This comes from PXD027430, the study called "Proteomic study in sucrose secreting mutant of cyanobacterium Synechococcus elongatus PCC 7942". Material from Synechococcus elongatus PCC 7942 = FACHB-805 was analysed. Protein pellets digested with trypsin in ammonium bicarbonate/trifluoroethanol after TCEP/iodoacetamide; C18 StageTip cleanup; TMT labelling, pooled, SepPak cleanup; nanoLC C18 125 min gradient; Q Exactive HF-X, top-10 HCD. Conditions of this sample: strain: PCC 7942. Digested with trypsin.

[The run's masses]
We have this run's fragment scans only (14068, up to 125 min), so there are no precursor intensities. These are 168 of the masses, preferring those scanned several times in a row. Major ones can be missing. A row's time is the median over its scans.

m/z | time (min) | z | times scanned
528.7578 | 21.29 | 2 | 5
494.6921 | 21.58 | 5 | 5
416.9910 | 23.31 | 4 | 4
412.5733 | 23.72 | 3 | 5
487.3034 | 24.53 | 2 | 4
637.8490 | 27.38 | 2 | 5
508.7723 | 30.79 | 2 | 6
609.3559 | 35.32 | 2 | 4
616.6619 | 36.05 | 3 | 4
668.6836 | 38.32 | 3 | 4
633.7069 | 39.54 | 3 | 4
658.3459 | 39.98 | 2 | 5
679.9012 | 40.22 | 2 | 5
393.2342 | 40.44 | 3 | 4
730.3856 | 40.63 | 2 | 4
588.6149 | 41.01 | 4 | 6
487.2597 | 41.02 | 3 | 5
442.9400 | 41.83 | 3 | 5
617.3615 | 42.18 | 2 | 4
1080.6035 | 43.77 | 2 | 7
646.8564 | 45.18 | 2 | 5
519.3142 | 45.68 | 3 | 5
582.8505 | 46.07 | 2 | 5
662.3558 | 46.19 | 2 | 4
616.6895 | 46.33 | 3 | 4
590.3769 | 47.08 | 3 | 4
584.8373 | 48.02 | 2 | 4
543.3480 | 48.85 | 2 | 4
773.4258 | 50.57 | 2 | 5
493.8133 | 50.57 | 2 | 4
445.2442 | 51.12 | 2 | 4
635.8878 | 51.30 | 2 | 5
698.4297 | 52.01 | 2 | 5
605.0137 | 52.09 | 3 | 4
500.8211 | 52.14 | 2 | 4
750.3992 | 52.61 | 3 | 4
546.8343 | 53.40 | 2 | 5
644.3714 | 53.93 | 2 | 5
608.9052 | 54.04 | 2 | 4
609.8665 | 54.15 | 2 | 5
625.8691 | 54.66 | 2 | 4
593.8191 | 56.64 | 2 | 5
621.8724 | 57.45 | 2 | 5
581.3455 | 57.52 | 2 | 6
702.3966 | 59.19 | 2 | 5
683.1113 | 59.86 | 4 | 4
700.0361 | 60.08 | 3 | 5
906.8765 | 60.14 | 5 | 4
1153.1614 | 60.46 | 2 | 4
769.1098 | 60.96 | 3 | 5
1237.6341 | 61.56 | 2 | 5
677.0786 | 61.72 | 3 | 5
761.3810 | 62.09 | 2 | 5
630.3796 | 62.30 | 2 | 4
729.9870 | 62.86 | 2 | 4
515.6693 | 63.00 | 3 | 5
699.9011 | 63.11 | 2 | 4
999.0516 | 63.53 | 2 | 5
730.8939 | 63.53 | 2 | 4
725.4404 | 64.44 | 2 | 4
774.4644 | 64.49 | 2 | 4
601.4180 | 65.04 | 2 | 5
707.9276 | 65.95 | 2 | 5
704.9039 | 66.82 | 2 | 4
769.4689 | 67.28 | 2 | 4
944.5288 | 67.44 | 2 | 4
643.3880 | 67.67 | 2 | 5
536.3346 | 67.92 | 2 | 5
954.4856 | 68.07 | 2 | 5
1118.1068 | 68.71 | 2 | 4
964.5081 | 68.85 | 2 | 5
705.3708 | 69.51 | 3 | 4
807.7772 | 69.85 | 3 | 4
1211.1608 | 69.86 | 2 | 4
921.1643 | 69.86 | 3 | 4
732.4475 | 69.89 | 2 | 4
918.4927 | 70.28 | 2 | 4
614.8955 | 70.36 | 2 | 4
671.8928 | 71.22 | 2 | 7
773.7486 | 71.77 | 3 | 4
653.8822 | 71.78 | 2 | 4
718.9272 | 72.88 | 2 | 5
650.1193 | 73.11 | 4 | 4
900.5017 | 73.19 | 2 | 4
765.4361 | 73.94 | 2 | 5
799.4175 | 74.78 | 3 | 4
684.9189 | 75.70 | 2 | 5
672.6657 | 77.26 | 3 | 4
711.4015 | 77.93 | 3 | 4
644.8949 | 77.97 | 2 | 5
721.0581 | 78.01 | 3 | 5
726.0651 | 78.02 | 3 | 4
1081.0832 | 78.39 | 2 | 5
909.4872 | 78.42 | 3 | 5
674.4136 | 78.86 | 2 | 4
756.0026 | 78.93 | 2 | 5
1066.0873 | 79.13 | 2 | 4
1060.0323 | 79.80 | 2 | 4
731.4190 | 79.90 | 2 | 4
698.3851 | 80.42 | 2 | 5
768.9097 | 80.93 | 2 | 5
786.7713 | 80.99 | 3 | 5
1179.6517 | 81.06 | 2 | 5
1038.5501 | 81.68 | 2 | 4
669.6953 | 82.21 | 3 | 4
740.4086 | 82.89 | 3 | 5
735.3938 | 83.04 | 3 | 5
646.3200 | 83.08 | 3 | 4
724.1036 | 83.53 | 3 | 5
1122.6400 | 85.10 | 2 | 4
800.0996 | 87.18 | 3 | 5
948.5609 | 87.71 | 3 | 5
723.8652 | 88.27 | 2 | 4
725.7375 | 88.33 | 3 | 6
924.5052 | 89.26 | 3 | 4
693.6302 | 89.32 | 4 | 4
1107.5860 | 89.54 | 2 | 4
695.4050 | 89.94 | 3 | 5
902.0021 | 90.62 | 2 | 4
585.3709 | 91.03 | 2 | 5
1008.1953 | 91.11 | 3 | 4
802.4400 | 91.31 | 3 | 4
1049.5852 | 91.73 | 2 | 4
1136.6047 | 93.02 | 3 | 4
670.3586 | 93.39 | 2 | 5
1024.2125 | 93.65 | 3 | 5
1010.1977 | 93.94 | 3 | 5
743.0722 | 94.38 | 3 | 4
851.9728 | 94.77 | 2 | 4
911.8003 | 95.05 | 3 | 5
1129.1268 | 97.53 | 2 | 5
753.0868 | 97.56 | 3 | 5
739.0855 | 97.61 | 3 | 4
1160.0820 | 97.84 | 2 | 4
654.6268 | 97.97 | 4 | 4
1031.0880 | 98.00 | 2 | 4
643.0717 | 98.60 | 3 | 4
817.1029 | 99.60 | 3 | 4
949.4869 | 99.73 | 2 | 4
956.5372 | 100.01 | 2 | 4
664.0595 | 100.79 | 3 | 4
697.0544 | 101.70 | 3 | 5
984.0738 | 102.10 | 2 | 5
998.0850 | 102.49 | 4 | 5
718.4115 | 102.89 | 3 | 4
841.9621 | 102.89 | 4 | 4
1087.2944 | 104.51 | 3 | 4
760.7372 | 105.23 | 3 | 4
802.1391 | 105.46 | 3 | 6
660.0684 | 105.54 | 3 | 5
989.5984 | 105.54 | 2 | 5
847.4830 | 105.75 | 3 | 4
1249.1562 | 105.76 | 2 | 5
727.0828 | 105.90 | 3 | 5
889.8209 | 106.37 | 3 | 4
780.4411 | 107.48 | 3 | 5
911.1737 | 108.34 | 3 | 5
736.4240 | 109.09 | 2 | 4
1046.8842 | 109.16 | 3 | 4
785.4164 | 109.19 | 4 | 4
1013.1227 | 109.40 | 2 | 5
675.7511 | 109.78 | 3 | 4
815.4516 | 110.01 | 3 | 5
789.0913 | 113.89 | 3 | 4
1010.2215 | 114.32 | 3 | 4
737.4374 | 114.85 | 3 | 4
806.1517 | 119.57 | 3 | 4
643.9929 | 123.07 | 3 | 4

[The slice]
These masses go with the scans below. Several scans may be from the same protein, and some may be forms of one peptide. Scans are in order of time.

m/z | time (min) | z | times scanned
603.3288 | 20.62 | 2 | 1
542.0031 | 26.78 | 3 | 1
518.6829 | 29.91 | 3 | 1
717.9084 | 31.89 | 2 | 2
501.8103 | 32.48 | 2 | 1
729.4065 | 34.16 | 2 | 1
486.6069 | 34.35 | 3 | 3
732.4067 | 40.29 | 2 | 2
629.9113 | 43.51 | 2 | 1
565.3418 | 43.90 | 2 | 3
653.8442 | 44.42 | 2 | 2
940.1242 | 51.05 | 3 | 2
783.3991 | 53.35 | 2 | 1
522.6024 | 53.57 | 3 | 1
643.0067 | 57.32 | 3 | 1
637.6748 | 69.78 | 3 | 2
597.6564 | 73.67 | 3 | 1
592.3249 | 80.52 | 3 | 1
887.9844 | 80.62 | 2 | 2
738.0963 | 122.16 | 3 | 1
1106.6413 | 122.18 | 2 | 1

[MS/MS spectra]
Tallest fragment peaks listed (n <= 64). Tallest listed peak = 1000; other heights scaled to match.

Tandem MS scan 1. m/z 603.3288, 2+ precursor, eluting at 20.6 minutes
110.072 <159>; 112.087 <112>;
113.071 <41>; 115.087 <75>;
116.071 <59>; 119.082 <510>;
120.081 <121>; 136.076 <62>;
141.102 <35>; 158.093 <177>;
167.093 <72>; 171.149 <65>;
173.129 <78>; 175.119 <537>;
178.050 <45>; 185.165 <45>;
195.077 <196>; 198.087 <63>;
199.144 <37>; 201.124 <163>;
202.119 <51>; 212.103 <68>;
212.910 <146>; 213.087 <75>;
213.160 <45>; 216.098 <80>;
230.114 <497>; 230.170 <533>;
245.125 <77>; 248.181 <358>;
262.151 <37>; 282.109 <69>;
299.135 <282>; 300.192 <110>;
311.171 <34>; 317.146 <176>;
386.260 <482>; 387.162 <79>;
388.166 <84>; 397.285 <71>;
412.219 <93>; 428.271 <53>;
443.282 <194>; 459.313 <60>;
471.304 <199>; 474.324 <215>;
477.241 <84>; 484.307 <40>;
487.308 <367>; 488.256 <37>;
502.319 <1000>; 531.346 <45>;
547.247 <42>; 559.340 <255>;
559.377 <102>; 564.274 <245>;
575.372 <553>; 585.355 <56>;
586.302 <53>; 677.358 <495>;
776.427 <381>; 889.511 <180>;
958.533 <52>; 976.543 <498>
Fragment ions:
175.12: y1 +R
262.15: y2 +S
477.24: y4 +SQ
564.27: y5 +S
677.36: y6 +I
776.43: y7 +V
889.51: y8 +L
976.54: y9 +S
230.11: b2 +TQ
317.15: b3 +S
158.09: y1-NH3
245.13: y2-NH3
547.25: y5-NH3
958.53: y9-H2O
212.10: b2-H2O
213.09: b2-NH3
299.14: b3-H2O
412.22: b4-H2O
202.12: a2
300.19: SLV internal
112.09: imm(R-NH3)
Proposed peptide: TQSLVISSQSR, 99%

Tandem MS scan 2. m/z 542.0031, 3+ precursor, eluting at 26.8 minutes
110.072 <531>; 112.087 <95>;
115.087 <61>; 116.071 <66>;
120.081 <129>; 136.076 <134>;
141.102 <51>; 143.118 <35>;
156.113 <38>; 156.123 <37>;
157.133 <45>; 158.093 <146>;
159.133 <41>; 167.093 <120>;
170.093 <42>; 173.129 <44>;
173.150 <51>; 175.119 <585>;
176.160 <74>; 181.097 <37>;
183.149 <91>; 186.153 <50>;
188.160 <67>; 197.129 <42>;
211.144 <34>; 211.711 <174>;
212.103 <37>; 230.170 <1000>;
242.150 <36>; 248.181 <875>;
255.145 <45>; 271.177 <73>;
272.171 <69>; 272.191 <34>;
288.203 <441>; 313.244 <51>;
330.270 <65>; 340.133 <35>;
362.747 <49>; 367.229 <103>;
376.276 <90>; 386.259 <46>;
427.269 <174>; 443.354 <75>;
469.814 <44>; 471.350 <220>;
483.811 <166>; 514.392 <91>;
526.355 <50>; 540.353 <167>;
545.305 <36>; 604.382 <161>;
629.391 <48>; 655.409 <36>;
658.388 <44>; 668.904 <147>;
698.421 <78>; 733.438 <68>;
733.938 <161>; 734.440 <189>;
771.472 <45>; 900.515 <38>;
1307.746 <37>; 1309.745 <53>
Fragment ions:
175.12: y1 +R
288.20: y2 +I
545.31: y4 +QE
658.39: y5 +I
771.47: y6 +L
900.52: y7 +E
629.39: y8²⁺ +K(+229.16)
367.23: b1 +(+229.16)-H
362.75: b2²⁺ +K(+229.16)
427.27: b3²⁺ +E
483.81: b4²⁺ +L
540.35: b5²⁺ +I
604.38: b6²⁺ +Q
668.90: b7²⁺ +E
158.09: y1-NH3
271.18: y2-NH3
110.07: imm(H)
112.09: imm(R-NH3)
230.17: intact tag
Proposed peptide: (+229.16)-HK(+229.16)ELIQEIR, 99%

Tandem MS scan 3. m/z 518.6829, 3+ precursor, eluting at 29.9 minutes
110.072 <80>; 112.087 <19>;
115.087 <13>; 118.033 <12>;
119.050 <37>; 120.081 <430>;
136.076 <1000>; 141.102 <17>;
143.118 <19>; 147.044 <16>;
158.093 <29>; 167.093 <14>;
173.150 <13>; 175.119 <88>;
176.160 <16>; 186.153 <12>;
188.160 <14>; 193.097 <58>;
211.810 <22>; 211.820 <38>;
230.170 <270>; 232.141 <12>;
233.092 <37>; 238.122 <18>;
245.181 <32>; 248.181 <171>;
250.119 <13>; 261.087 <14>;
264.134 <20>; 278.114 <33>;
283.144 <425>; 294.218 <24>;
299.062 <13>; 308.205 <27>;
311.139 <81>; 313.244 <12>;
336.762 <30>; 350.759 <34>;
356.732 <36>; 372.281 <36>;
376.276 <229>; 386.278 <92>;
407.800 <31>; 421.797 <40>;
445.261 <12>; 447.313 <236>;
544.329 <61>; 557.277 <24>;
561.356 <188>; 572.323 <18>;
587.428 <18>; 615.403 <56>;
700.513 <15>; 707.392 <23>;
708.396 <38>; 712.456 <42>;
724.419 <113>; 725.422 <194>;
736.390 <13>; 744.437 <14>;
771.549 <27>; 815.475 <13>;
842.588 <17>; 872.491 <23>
Fragment ions:
376.28: y1 +K(+229.16)
447.31: y2 +A
615.40: y4 +PA
308.21: y4²⁺
712.46: y5 +P
356.73: y5²⁺
587.43: b1 +(+229.16)-K(+229.16)
294.22: b1²⁺
700.51: b2 +L
350.76: b2²⁺
771.55: b3 +A
386.28: b3²⁺
842.59: b4 +A
421.80: b4²⁺
230.17: intact tag
Proposed peptide: (+229.16)-K(+229.16)LAAPPAAK(+229.16), 99%

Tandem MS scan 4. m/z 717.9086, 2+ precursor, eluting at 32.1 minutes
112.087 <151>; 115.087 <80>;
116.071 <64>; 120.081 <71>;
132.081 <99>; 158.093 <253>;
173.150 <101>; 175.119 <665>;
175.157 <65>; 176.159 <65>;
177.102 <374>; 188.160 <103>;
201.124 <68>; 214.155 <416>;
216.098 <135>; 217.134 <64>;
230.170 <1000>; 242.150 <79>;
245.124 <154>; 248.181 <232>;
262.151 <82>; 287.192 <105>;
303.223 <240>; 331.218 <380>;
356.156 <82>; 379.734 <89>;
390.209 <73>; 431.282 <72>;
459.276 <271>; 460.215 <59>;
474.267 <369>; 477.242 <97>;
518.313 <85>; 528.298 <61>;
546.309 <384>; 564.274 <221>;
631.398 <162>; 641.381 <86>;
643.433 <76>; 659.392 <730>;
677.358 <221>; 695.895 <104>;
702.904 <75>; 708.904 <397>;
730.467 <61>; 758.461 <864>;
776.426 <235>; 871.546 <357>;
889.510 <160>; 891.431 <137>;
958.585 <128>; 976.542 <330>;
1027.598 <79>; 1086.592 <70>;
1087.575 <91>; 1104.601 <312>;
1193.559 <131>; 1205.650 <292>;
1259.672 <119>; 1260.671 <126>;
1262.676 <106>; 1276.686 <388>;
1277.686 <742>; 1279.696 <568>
Compared with scan 1, this peptide measures about 229.16 Da heavier. The peaks in common include scan 1's y1, y2, y4, y5, y6, y7, y8 and y9. Moved by the same mass: that scan's b2 to 459.28, b3 to 546.31.
Fragment ions:
175.12: y1 +R
262.15: y2 +S
390.21: y3 +Q
477.24: y4 +S
564.27: y5 +S
677.36: y6 +I
776.43: y7 +V
889.51: y8 +L
976.54: y9 +S
1104.60: y10 +Q
331.22: b1 +(+229.16)-T
459.28: b2 +Q
546.31: b3 +S
659.39: b4 +L
758.46: b5 +V
871.55: b6 +I
958.59: b7 +S
158.09: y1-NH3
245.12: y2-NH3
460.22: y4-NH3
1086.59: y10-H2O
1087.58: y10-NH3
528.30: b3-H2O
641.38: b4-H2O
1027.60: b8-H2O
303.22: a1
431.28: a2
518.31: a3
631.40: a4
730.47: a5
708.90: prec-H2O²⁺
201.12: SL internal
216.10: QS internal
112.09: imm(R-NH3)
230.17: intact tag
Proposed peptide: (+229.16)-TQSLVISSQSR, 99%

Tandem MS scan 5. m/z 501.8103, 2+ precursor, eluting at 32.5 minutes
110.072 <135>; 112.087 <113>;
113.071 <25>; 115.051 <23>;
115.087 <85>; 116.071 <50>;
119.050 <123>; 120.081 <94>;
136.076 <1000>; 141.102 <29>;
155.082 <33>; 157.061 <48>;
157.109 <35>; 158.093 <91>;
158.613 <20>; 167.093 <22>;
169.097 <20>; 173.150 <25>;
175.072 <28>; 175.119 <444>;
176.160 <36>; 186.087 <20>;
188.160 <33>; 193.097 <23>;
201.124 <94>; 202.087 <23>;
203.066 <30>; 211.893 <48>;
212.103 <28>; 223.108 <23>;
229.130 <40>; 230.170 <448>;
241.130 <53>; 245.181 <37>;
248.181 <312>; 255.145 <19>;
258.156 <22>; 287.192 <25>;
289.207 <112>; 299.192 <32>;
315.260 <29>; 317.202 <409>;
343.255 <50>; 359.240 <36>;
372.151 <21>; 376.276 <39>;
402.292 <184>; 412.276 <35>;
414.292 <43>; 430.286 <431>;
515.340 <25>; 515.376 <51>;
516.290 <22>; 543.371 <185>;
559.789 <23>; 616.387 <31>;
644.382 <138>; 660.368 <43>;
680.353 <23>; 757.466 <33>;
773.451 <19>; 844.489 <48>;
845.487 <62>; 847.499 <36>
Fragment ions:
175.12: y1 +R
359.24: y3 +IA
660.37: y6 +ATE
343.26: b1 +(+229.16)-L
414.29: b2 +A
515.34: b3 +T
644.38: b4 +E
757.47: b5 +I
157.11: y1-H2O
158.09: y1-NH3
229.13: y2-NH3
315.26: a1
616.39: a4
112.09: imm(R-NH3)
230.17: intact tag
Proposed peptide: (+229.16)-LATEIAR, 50%; else (+229.16)-LATELAR, 50%

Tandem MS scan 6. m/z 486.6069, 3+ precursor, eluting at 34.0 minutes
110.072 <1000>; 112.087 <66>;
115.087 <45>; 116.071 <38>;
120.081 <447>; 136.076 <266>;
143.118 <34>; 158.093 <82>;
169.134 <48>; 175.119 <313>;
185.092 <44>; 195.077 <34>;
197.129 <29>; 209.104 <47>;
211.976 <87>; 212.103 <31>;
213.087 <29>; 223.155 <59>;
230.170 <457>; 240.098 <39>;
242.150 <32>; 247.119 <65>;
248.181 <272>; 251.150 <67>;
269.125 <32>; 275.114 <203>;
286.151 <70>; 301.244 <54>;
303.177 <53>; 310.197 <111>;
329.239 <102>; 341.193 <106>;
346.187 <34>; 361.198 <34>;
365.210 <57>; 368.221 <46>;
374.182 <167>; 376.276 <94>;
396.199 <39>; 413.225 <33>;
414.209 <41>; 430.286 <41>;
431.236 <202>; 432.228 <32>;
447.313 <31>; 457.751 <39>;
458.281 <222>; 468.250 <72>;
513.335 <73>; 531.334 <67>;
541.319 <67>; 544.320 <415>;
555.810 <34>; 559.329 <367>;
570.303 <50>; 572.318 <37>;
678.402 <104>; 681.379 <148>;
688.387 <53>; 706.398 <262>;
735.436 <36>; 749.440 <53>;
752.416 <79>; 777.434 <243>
Fragment ions:
175.12: y1 +R
303.18: y2 +Q
431.24: y3 +Q
544.32: y4 +L
681.38: y5 +H
341.19: y5²⁺
752.42: y6 +A
329.24: b1 +(+229.16)-V
458.28: b2 +E
559.33: b3 +T
706.40: b4 +F
777.43: b5 +A
457.75: b6²⁺ +H
158.09: y1-NH3
286.15: y2-NH3
413.23: y3-H2O
414.21: y3-NH3
541.32: b3-H2O
688.39: b4-H2O
301.24: a1
430.29: a2
531.33: a3
678.40: a4
749.44: a5
209.10: AH internal
223.16: HL-CO internal
242.15: LQ internal
251.15: HL internal
110.07: imm(H)
112.09: imm(R-NH3)
120.08: imm(F)
230.17: intact tag
Proposed peptide: (+229.16)-VETFAHLQQR, 99%

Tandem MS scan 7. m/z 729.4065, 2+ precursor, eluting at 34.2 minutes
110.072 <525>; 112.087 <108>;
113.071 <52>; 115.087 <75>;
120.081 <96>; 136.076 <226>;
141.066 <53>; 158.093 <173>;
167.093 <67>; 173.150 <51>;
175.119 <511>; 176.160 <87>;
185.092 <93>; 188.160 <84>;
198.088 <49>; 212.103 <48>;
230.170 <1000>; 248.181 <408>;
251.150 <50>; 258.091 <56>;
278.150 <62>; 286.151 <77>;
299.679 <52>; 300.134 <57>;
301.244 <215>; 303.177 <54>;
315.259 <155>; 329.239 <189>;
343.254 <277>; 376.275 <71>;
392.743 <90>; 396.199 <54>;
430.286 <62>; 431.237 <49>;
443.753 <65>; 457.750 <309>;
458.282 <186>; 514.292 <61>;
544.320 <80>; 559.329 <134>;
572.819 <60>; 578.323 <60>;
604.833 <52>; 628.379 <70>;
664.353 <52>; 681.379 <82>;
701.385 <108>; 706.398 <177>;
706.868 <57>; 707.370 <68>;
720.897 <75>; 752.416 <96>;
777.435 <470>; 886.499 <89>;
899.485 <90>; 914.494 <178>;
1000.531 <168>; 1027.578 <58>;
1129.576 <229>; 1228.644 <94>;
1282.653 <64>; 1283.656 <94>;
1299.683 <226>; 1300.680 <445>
Same neutral mass as scan 6, in a different charge state and at about the same time. The peaks in common include that scan's b5, b6²⁺, y1, y2, y3, y4, y5 and y6.
Fragment ions:
175.12: y1 +R
303.18: y2 +Q
431.24: y3 +Q
544.32: y4 +L
681.38: y5 +H
752.42: y6 +A
899.49: y7 +F
1000.53: y8 +T
1129.58: y9 +E
329.24: b1 +(+229.16)-V
458.28: b2 +E
559.33: b3 +T
706.40: b4 +F
777.44: b5 +A
914.49: b6 +H
457.75: b6²⁺
1027.58: b7 +L
514.29: b7²⁺
578.32: b8²⁺ +Q
158.09: y1-NH3
286.15: y2-NH3
664.35: y5-NH3
301.24: a1
430.29: a2
886.50: a6
720.90: prec-NH3²⁺
251.15: HL internal
110.07: imm(H)
112.09: imm(R-NH3)
120.08: imm(F)
230.17: intact tag
Proposed peptide: (+229.16)-VETFAHLQQR, 99%

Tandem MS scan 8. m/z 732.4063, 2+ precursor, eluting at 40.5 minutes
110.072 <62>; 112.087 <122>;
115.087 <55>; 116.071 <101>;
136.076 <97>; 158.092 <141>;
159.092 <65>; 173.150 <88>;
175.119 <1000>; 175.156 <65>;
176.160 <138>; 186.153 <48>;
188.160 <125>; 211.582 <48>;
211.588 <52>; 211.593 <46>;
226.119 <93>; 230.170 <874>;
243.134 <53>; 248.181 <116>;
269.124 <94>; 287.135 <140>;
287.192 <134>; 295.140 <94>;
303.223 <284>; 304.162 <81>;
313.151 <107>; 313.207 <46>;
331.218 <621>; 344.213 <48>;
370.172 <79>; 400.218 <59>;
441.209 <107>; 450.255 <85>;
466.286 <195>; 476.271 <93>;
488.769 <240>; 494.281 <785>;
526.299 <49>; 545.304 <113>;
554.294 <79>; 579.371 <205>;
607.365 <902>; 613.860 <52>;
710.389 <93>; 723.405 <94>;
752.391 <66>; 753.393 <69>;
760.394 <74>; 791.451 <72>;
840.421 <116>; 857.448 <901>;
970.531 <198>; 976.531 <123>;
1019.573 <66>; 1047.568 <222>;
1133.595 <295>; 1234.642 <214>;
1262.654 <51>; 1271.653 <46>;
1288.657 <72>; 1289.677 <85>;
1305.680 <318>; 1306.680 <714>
Fragment ions:
175.12: y1 +R
304.16: y2 +E
545.30: y5 +GAI
760.39: y7 +SQ
857.45: y8 +P
970.53: y9 +L
1133.60: y10 +Y
331.22: b1 +(+229.16)-T
494.28: b2 +Y
607.37: b3 +L
791.45: b5 +PS
976.53: b7 +QG
1047.57: b8 +A
158.09: y1-NH3
287.14: y2-NH3
400.22: y3-NH3
840.42: y8-NH3
476.27: b2-H2O
303.22: a1
466.29: a2
579.37: a3
1019.57: a8
723.41: prec-H2O²⁺
243.13: IE internal
295.14: PSQ-H2O internal
313.15: PSQ internal
370.17: PSQG internal
441.21: PSQGA internal
554.29: PSQGAI internal
112.09: imm(R-NH3)
136.08: imm(Y)
230.17: intact tag
Proposed peptide: (+229.16)-TYLPSQGAIER, 99%

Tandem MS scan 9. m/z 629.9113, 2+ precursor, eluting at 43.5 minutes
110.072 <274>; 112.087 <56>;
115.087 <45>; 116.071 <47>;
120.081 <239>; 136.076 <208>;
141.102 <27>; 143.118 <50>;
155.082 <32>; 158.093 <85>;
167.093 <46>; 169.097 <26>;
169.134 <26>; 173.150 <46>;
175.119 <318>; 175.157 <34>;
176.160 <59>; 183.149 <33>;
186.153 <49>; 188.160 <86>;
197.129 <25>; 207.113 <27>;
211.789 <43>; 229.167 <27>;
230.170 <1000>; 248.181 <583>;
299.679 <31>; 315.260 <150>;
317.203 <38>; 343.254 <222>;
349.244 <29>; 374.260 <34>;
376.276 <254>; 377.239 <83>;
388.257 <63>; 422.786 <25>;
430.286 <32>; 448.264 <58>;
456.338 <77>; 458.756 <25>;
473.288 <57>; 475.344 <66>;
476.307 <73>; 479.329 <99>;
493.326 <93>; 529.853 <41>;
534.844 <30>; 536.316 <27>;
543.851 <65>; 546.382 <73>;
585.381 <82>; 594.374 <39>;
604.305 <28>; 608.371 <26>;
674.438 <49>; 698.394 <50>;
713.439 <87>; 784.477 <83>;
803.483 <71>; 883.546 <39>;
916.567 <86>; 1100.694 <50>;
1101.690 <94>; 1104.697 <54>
Fragment ions:
376.28: y1 +K(+229.16)
475.34: y2 +V
546.38: y3 +A
674.44: y4 +Q
803.48: y5 +E
916.57: y6 +I
343.25: b1 +(+229.16)-I
456.34: b2 +I
585.38: b3 +E
713.44: b4 +Q
784.48: b5 +A
883.55: b6 +V
315.26: a1
230.17: intact tag
Proposed peptide: (+229.16)-IIEQAVK(+229.16), 99%

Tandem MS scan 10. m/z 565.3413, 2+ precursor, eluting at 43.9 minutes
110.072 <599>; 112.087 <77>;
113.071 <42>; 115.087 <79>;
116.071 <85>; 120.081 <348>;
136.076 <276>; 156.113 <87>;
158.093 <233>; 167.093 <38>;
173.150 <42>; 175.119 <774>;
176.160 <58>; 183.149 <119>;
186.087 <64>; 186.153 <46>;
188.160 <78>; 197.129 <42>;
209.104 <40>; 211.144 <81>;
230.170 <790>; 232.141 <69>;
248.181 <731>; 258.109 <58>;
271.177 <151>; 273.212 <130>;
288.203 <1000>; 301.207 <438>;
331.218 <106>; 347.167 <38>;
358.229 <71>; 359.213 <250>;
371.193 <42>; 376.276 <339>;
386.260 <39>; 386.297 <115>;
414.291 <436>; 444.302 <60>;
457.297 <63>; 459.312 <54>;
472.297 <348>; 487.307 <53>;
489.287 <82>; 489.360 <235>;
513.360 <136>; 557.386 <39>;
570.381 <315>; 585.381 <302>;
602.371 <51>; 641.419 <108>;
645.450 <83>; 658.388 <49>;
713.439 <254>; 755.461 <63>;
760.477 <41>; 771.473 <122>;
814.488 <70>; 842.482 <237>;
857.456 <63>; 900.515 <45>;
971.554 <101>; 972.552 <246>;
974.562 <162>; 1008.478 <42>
Relative to scan 2, this peptide measures about 494.32 Da lighter. Recurring here: that scan's y1, y2, y5 and y6.
Fragment ions:
175.12: y1 +R
288.20: y2 +I
658.39: y5 +IQE
771.47: y6 +L
359.21: b1 +(+229.16)-E
472.30: b2 +L
585.38: b3 +I
713.44: b4 +Q
842.48: b5 +E
158.09: y1-NH3
271.18: y2-NH3
331.22: a1
444.30: a2
557.39: a3
814.49: a5
371.19: IQE internal
112.09: imm(R-NH3)
230.17: intact tag
Proposed peptide: (+229.16)-ELIQEIR, 99%

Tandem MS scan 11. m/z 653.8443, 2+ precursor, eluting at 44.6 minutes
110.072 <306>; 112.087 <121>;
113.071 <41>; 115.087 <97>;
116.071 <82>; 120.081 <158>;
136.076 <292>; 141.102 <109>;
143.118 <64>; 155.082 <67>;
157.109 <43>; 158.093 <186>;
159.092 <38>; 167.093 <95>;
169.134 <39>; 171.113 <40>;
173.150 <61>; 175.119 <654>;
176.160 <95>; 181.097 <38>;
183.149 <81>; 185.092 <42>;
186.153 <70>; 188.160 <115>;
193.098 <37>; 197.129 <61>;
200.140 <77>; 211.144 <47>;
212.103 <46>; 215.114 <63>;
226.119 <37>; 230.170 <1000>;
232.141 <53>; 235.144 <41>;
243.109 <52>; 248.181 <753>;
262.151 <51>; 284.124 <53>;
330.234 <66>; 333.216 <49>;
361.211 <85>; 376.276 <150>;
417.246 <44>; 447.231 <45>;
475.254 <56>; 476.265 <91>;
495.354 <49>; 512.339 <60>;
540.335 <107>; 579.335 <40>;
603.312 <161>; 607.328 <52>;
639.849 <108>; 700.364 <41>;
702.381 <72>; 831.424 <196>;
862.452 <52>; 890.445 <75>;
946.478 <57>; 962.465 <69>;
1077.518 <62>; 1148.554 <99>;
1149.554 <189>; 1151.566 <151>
Fragment ions:
175.12: y1 +R
232.14: y2 +G
476.27: y4 +ML
946.48: y8
361.21: b1 +(+229.16)-M
475.25: b2 +N
603.31: b3 +Q
702.38: b4 +V
831.42: b5 +E
962.47: b6 +M
157.11: y1-H2O
158.09: y1-NH3
215.11: y2-NH3
333.22: a1
112.09: imm(R-NH3)
230.17: intact tag
Proposed peptide: (+229.16)-MNQVEMLGR, 99%

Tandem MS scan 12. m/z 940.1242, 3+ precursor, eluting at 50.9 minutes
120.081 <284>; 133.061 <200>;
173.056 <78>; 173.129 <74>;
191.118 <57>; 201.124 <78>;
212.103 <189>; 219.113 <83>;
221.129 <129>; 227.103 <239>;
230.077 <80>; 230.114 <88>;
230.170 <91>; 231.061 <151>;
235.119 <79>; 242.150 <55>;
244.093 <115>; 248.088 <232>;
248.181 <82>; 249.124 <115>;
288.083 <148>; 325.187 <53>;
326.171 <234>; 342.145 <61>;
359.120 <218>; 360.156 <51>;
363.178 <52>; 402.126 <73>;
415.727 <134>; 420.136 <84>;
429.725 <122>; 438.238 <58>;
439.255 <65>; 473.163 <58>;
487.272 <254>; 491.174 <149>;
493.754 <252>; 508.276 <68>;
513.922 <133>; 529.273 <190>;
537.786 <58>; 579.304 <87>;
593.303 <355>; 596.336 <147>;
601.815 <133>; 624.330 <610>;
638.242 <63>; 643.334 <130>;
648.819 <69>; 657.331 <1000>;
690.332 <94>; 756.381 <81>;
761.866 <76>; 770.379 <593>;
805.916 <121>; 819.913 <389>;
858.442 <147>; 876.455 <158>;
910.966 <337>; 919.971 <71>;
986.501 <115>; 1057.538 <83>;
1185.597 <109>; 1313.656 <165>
Fragment ions:
133.06: y1 +N
248.09: y2 +D
420.14: y4 +GD
491.17: y5 +A
638.24: y6 +F
487.27: b3 +(+229.16)-GAE
624.33: b4 +H
858.44: b6 +PH
429.73: b6²⁺
986.50: b7 +Q
493.75: b7²⁺
1057.54: b8 +A
529.27: b8²⁺
1185.60: b9 +Q
593.30: b9²⁺
1313.66: b10 +Q
657.33: b10²⁺
770.38: b12²⁺ +PE
819.91: b13²⁺ +V
876.46: b14²⁺ +L
919.97: b15²⁺ +S
230.08: y2-H2O
231.06: y2-NH3
402.13: y4-H2O
473.16: y5-H2O
648.82: b10-NH3²⁺
761.87: b12-NH3²⁺
910.97: b15-H2O²⁺
596.34: a4
173.06: GD internal
173.13: LS-CO internal
191.12: FA-CO internal
201.12: LS internal
212.10: QT-H2O internal
219.11: FA internal
221.13: TF-CO internal
227.10: PE internal
230.11: QT internal
235.12: HP internal
242.15: IQ internal
244.09: AGD internal
249.12: TF internal
288.08: GDD internal
326.17: PEV internal
359.12: AGDD internal
363.18: PHQ internal
439.26: PEVL internal
690.33: PHQAQQ internal
120.08: imm(F)
230.17: intact tag
Proposed peptide: (+229.16)-GAEHPHQAQQPEVLSIQTFAGDDN, 99%

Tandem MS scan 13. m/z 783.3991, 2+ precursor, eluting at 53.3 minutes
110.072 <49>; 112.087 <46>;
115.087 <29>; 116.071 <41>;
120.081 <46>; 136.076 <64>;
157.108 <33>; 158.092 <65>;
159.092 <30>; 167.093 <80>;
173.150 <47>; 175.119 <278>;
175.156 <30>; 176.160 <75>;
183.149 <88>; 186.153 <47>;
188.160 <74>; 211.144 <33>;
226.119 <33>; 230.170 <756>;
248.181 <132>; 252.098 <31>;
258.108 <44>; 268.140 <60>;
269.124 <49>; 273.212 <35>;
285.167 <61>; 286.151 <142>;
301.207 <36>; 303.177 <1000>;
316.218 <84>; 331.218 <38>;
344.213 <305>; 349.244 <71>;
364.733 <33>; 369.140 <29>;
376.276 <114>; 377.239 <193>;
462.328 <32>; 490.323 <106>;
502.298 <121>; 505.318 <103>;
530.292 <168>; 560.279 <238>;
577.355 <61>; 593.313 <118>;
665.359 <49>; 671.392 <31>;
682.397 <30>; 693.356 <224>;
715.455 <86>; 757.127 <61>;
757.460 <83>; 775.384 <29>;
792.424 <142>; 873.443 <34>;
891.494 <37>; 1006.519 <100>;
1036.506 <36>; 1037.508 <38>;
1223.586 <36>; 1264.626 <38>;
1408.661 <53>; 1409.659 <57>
Fragment ions:
175.12: y1 +R
303.18: y2 +Q
560.28: y5 +AAD
873.44: y8 +VVD
1036.51: y9 +Y
344.21: b1 +(+229.16)-N
530.29: b2 +W
693.36: b3 +Y
792.42: b4 +V
891.49: b5 +V
1006.52: b6 +D
157.11: y1-H2O
158.09: y1-NH3
285.17: y2-H2O
286.15: y2-NH3
316.22: a1
502.30: a2
665.36: a3
258.11: DAA internal
112.09: imm(R-NH3)
136.08: imm(Y)
159.09: imm(W)
230.17: intact tag
1037.51: y9 iso1
Proposed peptide: (+229.16)-NWYVVDAADQR, 99%

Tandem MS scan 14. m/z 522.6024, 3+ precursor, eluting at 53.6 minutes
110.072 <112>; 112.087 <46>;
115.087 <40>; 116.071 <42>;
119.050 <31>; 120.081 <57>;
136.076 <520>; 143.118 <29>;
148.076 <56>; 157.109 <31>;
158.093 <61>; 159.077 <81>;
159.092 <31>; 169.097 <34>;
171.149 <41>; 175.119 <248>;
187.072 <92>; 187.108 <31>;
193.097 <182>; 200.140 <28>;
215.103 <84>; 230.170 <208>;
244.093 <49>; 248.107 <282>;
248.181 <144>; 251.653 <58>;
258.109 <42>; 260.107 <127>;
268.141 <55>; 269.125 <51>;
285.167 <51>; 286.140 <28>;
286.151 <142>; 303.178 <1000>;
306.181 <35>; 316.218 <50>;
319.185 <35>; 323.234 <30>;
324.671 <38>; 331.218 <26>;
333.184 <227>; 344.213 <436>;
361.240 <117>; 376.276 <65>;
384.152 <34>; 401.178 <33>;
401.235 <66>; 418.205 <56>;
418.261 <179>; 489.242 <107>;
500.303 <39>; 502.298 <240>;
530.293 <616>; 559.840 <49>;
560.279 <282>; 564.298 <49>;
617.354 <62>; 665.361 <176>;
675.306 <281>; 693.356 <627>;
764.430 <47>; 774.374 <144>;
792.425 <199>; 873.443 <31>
The same neutral mass as scan 13, in a different charge state and at about the same time. The peaks in common include scan 13's b1, b2, b3, b4, y1, y2, y5 and y8.
Fragment ions:
175.12: y1 +R
303.18: y2 +Q
418.21: y3 +D
489.24: y4 +A
560.28: y5 +A
675.31: y6 +D
774.37: y7 +V
873.44: y8 +V
344.21: b1 +(+229.16)-N
530.29: b2 +W
693.36: b3 +Y
792.43: b4 +V
157.11: y1-H2O
158.09: y1-NH3
285.17: y2-H2O
286.15: y2-NH3
401.18: y3-NH3
316.22: a1
502.30: a2
665.36: a3
764.43: a4
159.08: DA-CO internal
187.07: DA internal
187.11: VD-CO internal
215.10: VD internal
244.09: DQ internal
258.11: DAA internal
286.14: VDA internal
112.09: imm(R-NH3)
136.08: imm(Y)
159.09: imm(W)
230.17: intact tag
Proposed peptide: (+229.16)-NWYVVDAADQR, 99%

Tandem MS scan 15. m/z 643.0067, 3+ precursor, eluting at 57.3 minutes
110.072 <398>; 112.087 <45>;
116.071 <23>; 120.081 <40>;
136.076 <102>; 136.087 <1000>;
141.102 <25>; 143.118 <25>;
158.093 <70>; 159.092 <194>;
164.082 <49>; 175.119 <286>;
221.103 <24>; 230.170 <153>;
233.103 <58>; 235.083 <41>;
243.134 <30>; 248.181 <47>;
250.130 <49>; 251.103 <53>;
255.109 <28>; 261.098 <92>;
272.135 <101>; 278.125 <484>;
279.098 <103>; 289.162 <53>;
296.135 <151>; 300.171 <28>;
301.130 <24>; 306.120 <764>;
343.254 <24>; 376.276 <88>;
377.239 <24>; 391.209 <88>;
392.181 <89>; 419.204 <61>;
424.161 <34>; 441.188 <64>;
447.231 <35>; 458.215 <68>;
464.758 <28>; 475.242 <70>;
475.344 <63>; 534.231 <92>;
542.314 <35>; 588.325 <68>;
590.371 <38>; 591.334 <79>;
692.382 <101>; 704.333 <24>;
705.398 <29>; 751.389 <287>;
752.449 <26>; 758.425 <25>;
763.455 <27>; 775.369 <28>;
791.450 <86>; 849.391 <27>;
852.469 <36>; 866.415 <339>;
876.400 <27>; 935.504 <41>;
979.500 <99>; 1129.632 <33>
Fragment ions:
376.28: y1 +K(+229.16)
475.34: y2 +V
590.37: y3 +D
705.40: y4 +D
852.47: y5 +F
377.24: b1 +(+229.16)-F
591.33: b3 +VD
692.38: b4 +T
791.45: b5 +V
464.76: b6²⁺ +H
935.50: y6-CH4SO
763.46: a5
110.07: imm(H)
120.08: imm(F)
230.17: intact tag
Proposed peptide: (+229.16)-FVDTVHM(+15.99)FDDVK(+229.16), 90%

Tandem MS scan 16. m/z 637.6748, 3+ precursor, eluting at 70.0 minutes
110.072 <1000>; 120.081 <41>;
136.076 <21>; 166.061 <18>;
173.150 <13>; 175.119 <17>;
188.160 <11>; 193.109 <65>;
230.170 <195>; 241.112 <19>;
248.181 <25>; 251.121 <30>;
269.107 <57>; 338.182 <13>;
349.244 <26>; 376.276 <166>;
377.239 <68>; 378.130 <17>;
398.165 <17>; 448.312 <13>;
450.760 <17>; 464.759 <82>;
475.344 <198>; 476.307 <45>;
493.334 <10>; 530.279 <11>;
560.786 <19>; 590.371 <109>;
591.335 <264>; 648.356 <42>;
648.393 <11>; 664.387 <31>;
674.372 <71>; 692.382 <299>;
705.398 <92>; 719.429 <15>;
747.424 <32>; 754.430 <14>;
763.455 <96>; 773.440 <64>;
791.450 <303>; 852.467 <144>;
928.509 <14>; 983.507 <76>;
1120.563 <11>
Against scan 15, this peptide measures about 16.00 Da lighter. The peaks in common include scan 15's b4, b5, b6²⁺, y1, y2, y3, y4 and y5.
Fragment ions:
376.28: y1 +K(+229.16)
475.34: y2 +V
590.37: y3 +D
705.40: y4 +D
852.47: y5 +F
983.51: y6 +M
1120.56: y7 +H
560.79: y7²⁺
377.24: b1 +(+229.16)-F
476.31: b2 +V
591.34: b3 +D
692.38: b4 +T
791.45: b5 +V
928.51: b6 +H
464.76: b6²⁺
530.28: b7²⁺ +M
674.37: b4-H2O
773.44: b5-H2O
349.24: a1
448.31: a2
664.39: a4
763.46: a5
241.11: HM-CO internal
269.11: HM internal
338.18: TVH internal
378.13: FDD internal
110.07: imm(H)
120.08: imm(F)
230.17: intact tag
Proposed peptide: (+229.16)-FVDTVHMFDDVK(+229.16), 99%

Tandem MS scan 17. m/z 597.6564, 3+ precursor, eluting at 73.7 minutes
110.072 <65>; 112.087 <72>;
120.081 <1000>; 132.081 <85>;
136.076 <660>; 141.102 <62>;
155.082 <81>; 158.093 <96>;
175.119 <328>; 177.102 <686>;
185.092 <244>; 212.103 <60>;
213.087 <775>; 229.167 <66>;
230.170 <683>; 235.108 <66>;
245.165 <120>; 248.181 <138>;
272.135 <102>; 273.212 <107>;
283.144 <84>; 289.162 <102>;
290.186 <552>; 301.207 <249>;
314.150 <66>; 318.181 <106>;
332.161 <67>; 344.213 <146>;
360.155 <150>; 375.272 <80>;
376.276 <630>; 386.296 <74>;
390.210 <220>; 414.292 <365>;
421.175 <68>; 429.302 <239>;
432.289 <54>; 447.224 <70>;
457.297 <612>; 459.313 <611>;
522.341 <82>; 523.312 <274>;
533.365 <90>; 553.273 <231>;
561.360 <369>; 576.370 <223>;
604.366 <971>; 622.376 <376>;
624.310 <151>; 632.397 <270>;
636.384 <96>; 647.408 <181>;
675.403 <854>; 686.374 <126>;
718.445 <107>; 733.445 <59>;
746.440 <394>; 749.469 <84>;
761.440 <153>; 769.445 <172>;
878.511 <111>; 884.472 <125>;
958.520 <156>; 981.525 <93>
Fragment ions:
376.28: y1 +K(+229.16)
523.31: y2 +M(+15.99)
686.37: y3 +Y
344.21: b2 +(+229.16)-GG
457.30: b3 +L
604.37: b4 +F
675.40: b5 +A
746.44: b6 +A
958.52: b8 +PD
459.31: y2-CH4SO
622.38: y3-CH4SO
769.45: y4-CH4SO
884.47: y5-CH4SO
981.53: y6-CH4SO
429.30: a3
576.37: a4
647.41: a5
718.45: a6
318.18: GLF internal
360.16: PDF internal
120.08: imm(F)
136.08: imm(Y)
230.17: intact tag
Proposed peptide: (+229.16)-GGLFAAPDFYM(+15.99)K(+229.16), 99%

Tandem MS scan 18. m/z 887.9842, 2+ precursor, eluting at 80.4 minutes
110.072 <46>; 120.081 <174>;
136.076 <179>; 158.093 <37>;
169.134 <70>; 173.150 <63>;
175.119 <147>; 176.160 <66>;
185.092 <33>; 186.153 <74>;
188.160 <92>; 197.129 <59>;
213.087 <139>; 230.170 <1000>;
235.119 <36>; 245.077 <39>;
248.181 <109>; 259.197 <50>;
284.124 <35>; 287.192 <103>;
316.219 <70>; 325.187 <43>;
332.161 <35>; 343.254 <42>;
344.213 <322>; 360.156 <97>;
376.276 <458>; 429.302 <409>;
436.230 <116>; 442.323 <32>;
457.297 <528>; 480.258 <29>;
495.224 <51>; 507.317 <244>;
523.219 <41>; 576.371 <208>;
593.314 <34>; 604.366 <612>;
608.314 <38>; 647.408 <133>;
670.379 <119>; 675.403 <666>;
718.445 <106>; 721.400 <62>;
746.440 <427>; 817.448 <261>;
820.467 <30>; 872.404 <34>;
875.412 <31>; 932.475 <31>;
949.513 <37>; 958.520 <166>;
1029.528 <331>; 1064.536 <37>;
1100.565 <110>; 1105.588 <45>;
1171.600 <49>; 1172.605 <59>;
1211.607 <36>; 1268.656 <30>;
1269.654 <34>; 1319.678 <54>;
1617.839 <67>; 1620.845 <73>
Relative to scan 17, this peptide measures about 15.99 Da lighter. Shared peaks include that scan's b2, b3, b4, b5, b6, b8 and y1. Shifted by that mass: that scan's y2 to 507.32, y3 to 670.38.
Fragment ions:
376.28: y1 +K(+229.16)
507.32: y2 +M
670.38: y3 +Y
817.45: y4 +F
932.48: y5 +D
1029.53: y6 +P
1100.57: y7 +A
1171.60: y8 +A
287.19: b1 +(+229.16)-G
344.21: b2 +G
457.30: b3 +L
604.37: b4 +F
675.40: b5 +A
746.44: b6 +A
958.52: b8 +PD
1105.59: b9 +F
1268.66: b10 +Y
259.20: a1
316.22: a2
429.30: a3
576.37: a4
647.41: a5
718.45: a6
185.09: PD-CO internal
213.09: PD internal
284.12: APD internal
360.16: PDF internal
523.22: PDFY internal
120.08: imm(F)
136.08: imm(Y)
230.17: intact tag
1172.61: y8 iso1
1269.65: b10 iso1
Proposed peptide: (+229.16)-GGLFAAPDFYMK(+229.16), 99%

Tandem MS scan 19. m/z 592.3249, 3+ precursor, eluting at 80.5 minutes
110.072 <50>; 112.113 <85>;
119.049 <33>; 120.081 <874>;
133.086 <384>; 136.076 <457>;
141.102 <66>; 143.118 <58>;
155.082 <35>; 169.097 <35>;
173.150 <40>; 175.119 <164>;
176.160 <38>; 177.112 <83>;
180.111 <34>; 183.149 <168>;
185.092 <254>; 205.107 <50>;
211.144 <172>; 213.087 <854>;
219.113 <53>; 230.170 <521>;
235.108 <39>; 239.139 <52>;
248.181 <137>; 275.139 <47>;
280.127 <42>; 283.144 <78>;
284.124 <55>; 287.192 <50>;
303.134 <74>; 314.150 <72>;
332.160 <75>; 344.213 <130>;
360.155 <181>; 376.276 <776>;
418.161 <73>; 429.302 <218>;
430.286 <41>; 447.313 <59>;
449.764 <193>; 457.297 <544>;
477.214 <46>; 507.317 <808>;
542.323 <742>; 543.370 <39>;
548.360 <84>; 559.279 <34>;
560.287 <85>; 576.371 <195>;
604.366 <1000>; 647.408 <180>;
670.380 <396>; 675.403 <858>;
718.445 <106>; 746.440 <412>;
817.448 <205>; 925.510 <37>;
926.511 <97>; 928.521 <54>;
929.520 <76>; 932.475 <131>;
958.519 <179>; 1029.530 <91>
The same neutral mass as scan 18, at another charge and at about the same time. Recurring here: that scan's b6, b8, y1, y2, y3, y4, y5 and y6.
Fragment ions:
376.28: y1 +K(+229.16)
507.32: y2 +M
670.38: y3 +Y
817.45: y4 +F
932.48: y5 +D
1029.53: y6 +P
287.19: b1 +(+229.16)-G
344.21: b2 +G
457.30: b3 +L
604.37: b4 +F
675.40: b5 +A
746.44: b6 +A
958.52: b8 +PD
429.30: a3
576.37: a4
647.41: a5
718.45: a6
141.10: AP-CO internal
169.10: AP internal
185.09: PD-CO internal
213.09: PD internal
219.11: FA internal
284.12: APD internal
360.16: PDF internal
120.08: imm(F)
136.08: imm(Y)
230.17: intact tag
Proposed peptide: (+229.16)-GGLFAAPDFYMK(+229.16), 99%

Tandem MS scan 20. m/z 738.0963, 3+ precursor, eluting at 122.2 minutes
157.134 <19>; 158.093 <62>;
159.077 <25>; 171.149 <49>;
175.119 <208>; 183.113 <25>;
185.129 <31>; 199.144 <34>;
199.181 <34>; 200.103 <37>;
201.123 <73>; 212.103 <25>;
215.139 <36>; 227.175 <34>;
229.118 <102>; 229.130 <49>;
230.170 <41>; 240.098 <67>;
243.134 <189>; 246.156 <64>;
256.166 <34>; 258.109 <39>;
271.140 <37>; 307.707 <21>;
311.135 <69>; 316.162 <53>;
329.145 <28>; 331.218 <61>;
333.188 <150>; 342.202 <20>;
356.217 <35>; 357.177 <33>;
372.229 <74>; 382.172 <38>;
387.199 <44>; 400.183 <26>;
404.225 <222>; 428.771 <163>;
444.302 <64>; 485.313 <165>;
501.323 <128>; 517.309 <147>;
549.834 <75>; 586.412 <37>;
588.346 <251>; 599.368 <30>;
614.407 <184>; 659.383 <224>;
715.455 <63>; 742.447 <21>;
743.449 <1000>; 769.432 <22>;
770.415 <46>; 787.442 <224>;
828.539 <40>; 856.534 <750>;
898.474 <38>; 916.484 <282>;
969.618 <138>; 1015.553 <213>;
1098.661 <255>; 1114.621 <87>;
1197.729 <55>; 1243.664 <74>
Fragment ions:
175.12: y1 +R
246.16: y2 +A
333.19: y3 +S
404.23: y4 +A
517.31: y5 +I
588.35: y6 +A
659.38: y7 +A
787.44: y8 +Q
916.48: y9 +E
1015.55: y10 +V
1114.62: y11 +V
1243.66: y12 +E
331.22: b1 +(+229.16)-T
444.30: b2 +I
501.32: b3 +G
614.41: b4 +L
743.45: b5 +E
856.53: b6 +I
969.62: b7 +I
1098.66: b8 +E
1197.73: b9 +V
158.09: y1-NH3
229.13: y2-NH3
316.16: y3-NH3
387.20: y4-NH3
769.43: y8-H2O
770.42: y8-NH3
898.47: y9-H2O
586.41: a4
715.46: a5
828.54: a6
157.13: AI-CO internal
159.08: AS internal
171.15: VV-CO internal
185.13: AI internal
199.14: VV internal
199.18: II-CO internal
200.10: QA internal
201.12: EV-CO internal
215.14: LE-CO internal
227.18: II internal
229.12: EV internal
240.10: EQ-H2O internal
243.13: LE internal
256.17: AAI internal
258.11: EQ internal
271.14: QAA internal
311.14: EQA-H2O internal
329.15: EQA internal
342.20: IEV internal
356.22: LEI internal
357.18: VEQ internal
400.18: EQAA internal
230.17: intact tag
Proposed peptide: (+229.16)-TIGLEIIEVVEQAAIASAR, 99%

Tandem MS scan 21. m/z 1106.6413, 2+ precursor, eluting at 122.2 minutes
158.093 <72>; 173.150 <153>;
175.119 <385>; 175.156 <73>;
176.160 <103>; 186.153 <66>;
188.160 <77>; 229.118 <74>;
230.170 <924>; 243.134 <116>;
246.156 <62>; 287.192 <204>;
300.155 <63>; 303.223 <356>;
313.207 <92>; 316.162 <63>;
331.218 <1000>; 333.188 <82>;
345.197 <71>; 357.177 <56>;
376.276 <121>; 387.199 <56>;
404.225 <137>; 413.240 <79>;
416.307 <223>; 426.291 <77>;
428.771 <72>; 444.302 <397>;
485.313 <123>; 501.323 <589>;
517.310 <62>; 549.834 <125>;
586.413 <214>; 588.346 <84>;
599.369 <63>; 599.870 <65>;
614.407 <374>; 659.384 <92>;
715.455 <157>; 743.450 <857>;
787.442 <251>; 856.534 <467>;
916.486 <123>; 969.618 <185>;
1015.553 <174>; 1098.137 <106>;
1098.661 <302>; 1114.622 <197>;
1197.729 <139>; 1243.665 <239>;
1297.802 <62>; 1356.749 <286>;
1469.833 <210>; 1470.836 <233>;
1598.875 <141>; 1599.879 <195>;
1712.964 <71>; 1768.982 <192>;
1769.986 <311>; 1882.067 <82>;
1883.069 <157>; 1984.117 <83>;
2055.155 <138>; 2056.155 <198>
Same neutral mass as scan 20, in a different charge state and at about the same time. The peaks in common include that scan's y5, y6, y7, y8, y9, y10, y11 and y12.
Fragment ions:
175.12: y1 +R
246.16: y2 +A
333.19: y3 +S
404.23: y4 +A
517.31: y5 +I
588.35: y6 +A
659.38: y7 +A
787.44: y8 +Q
916.49: y9 +E
1015.55: y10 +V
1114.62: y11 +V
1243.67: y12 +E
1356.75: y13 +I
1469.83: y14 +I
1598.88: y15 +E
1768.98: y17 +GL
1882.07: y18 +I
331.22: b1 +(+229.16)-T
444.30: b2 +I
501.32: b3 +G
614.41: b4 +L
743.45: b5 +E
856.53: b6 +I
969.62: b7 +I
1098.66: b8 +E
1197.73: b9 +V
158.09: y1-NH3
316.16: y3-NH3
387.20: y4-NH3
426.29: b2-H2O
303.22: a1
416.31: a2
586.41: a4
715.46: a5
1098.14: prec-NH3²⁺
229.12: EV internal
243.13: LE internal
300.16: GLE internal
357.18: VEQ internal
413.24: IGLE internal
230.17: intact tag
1470.84: y14 iso1
1599.88: y15 iso1
1769.99: y17 iso1
1883.07: y18 iso1
Proposed peptide: (+229.16)-TIGLEIIEVVEQAAIASAR, 99%

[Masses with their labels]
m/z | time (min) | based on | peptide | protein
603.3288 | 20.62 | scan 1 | TQSLVISSQSR | Synpcc7942_0505
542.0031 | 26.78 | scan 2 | (+229.16)-HK(+229.16)ELIQEIR | Synpcc7942_0505
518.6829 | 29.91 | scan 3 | (+229.16)-K(+229.16)LAAPPAAK(+229.16) | Synpcc7942_0505
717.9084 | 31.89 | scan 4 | (+229.16)-TQSLVISSQSR | Synpcc7942_0505
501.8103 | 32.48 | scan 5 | (+229.16)-LATEIAR (I or L uncertain) | rplM
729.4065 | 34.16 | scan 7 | (+229.16)-VETFAHLQQR | rplM
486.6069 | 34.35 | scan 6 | (+229.16)-VETFAHLQQR | rplM
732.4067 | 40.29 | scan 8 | (+229.16)-TYLPSQGAIER | rplM
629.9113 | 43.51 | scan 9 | (+229.16)-IIEQAVK(+229.16) | rplM
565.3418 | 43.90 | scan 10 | (+229.16)-ELIQEIR | Synpcc7942_0505
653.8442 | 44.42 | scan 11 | (+229.16)-MNQVEMLGR | Synpcc7942_0505
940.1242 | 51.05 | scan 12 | (+229.16)-GAEHPHQAQQPEVLSIQTFAGDDN | rplM
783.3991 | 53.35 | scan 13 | (+229.16)-NWYVVDAADQR | rplM
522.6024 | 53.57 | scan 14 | (+229.16)-NWYVVDAADQR | rplM
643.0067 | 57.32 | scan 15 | (+229.16)-FVDTVHM(+15.99)FDDVK(+229.16) | Synpcc7942_0505
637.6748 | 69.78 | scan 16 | (+229.16)-FVDTVHMFDDVK(+229.16) | Synpcc7942_0505
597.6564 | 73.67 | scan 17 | (+229.16)-GGLFAAPDFYM(+15.99)K(+229.16) | Synpcc7942_0505
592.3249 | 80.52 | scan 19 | (+229.16)-GGLFAAPDFYMK(+229.16) | Synpcc7942_0505
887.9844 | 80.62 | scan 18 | (+229.16)-GGLFAAPDFYMK(+229.16) | Synpcc7942_0505
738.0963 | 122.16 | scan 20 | (+229.16)-TIGLEIIEVVEQAAIASAR | Synpcc7942_0505
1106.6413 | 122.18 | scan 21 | (+229.16)-TIGLEIIEVVEQAAIASAR | Synpcc7942_0505

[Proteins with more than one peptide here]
- Scans 1, 2, 3, 4, 10, 11, 15, 16, 17, 18, 19, 20 and 21: 8 peptides of D-fructose 1,6-bisphosphatase class 2/sedoheptulose 1,7-bisphosphatase (Synpcc7942_0505, Q31QY2). These scans cover residues 4-22, 44-52, 122-142, 179-187, 315-325 and 329-340 of its 345 residues.
- Scans 5, 6, 7, 8, 9, 12, 13 and 14: 6 peptides of Large ribosomal subunit protein uL13 (rplM, Q31L33). These scans cover residues 4-25, 29-35, 87-96, 101-107 and 128-151 of its 151 residues.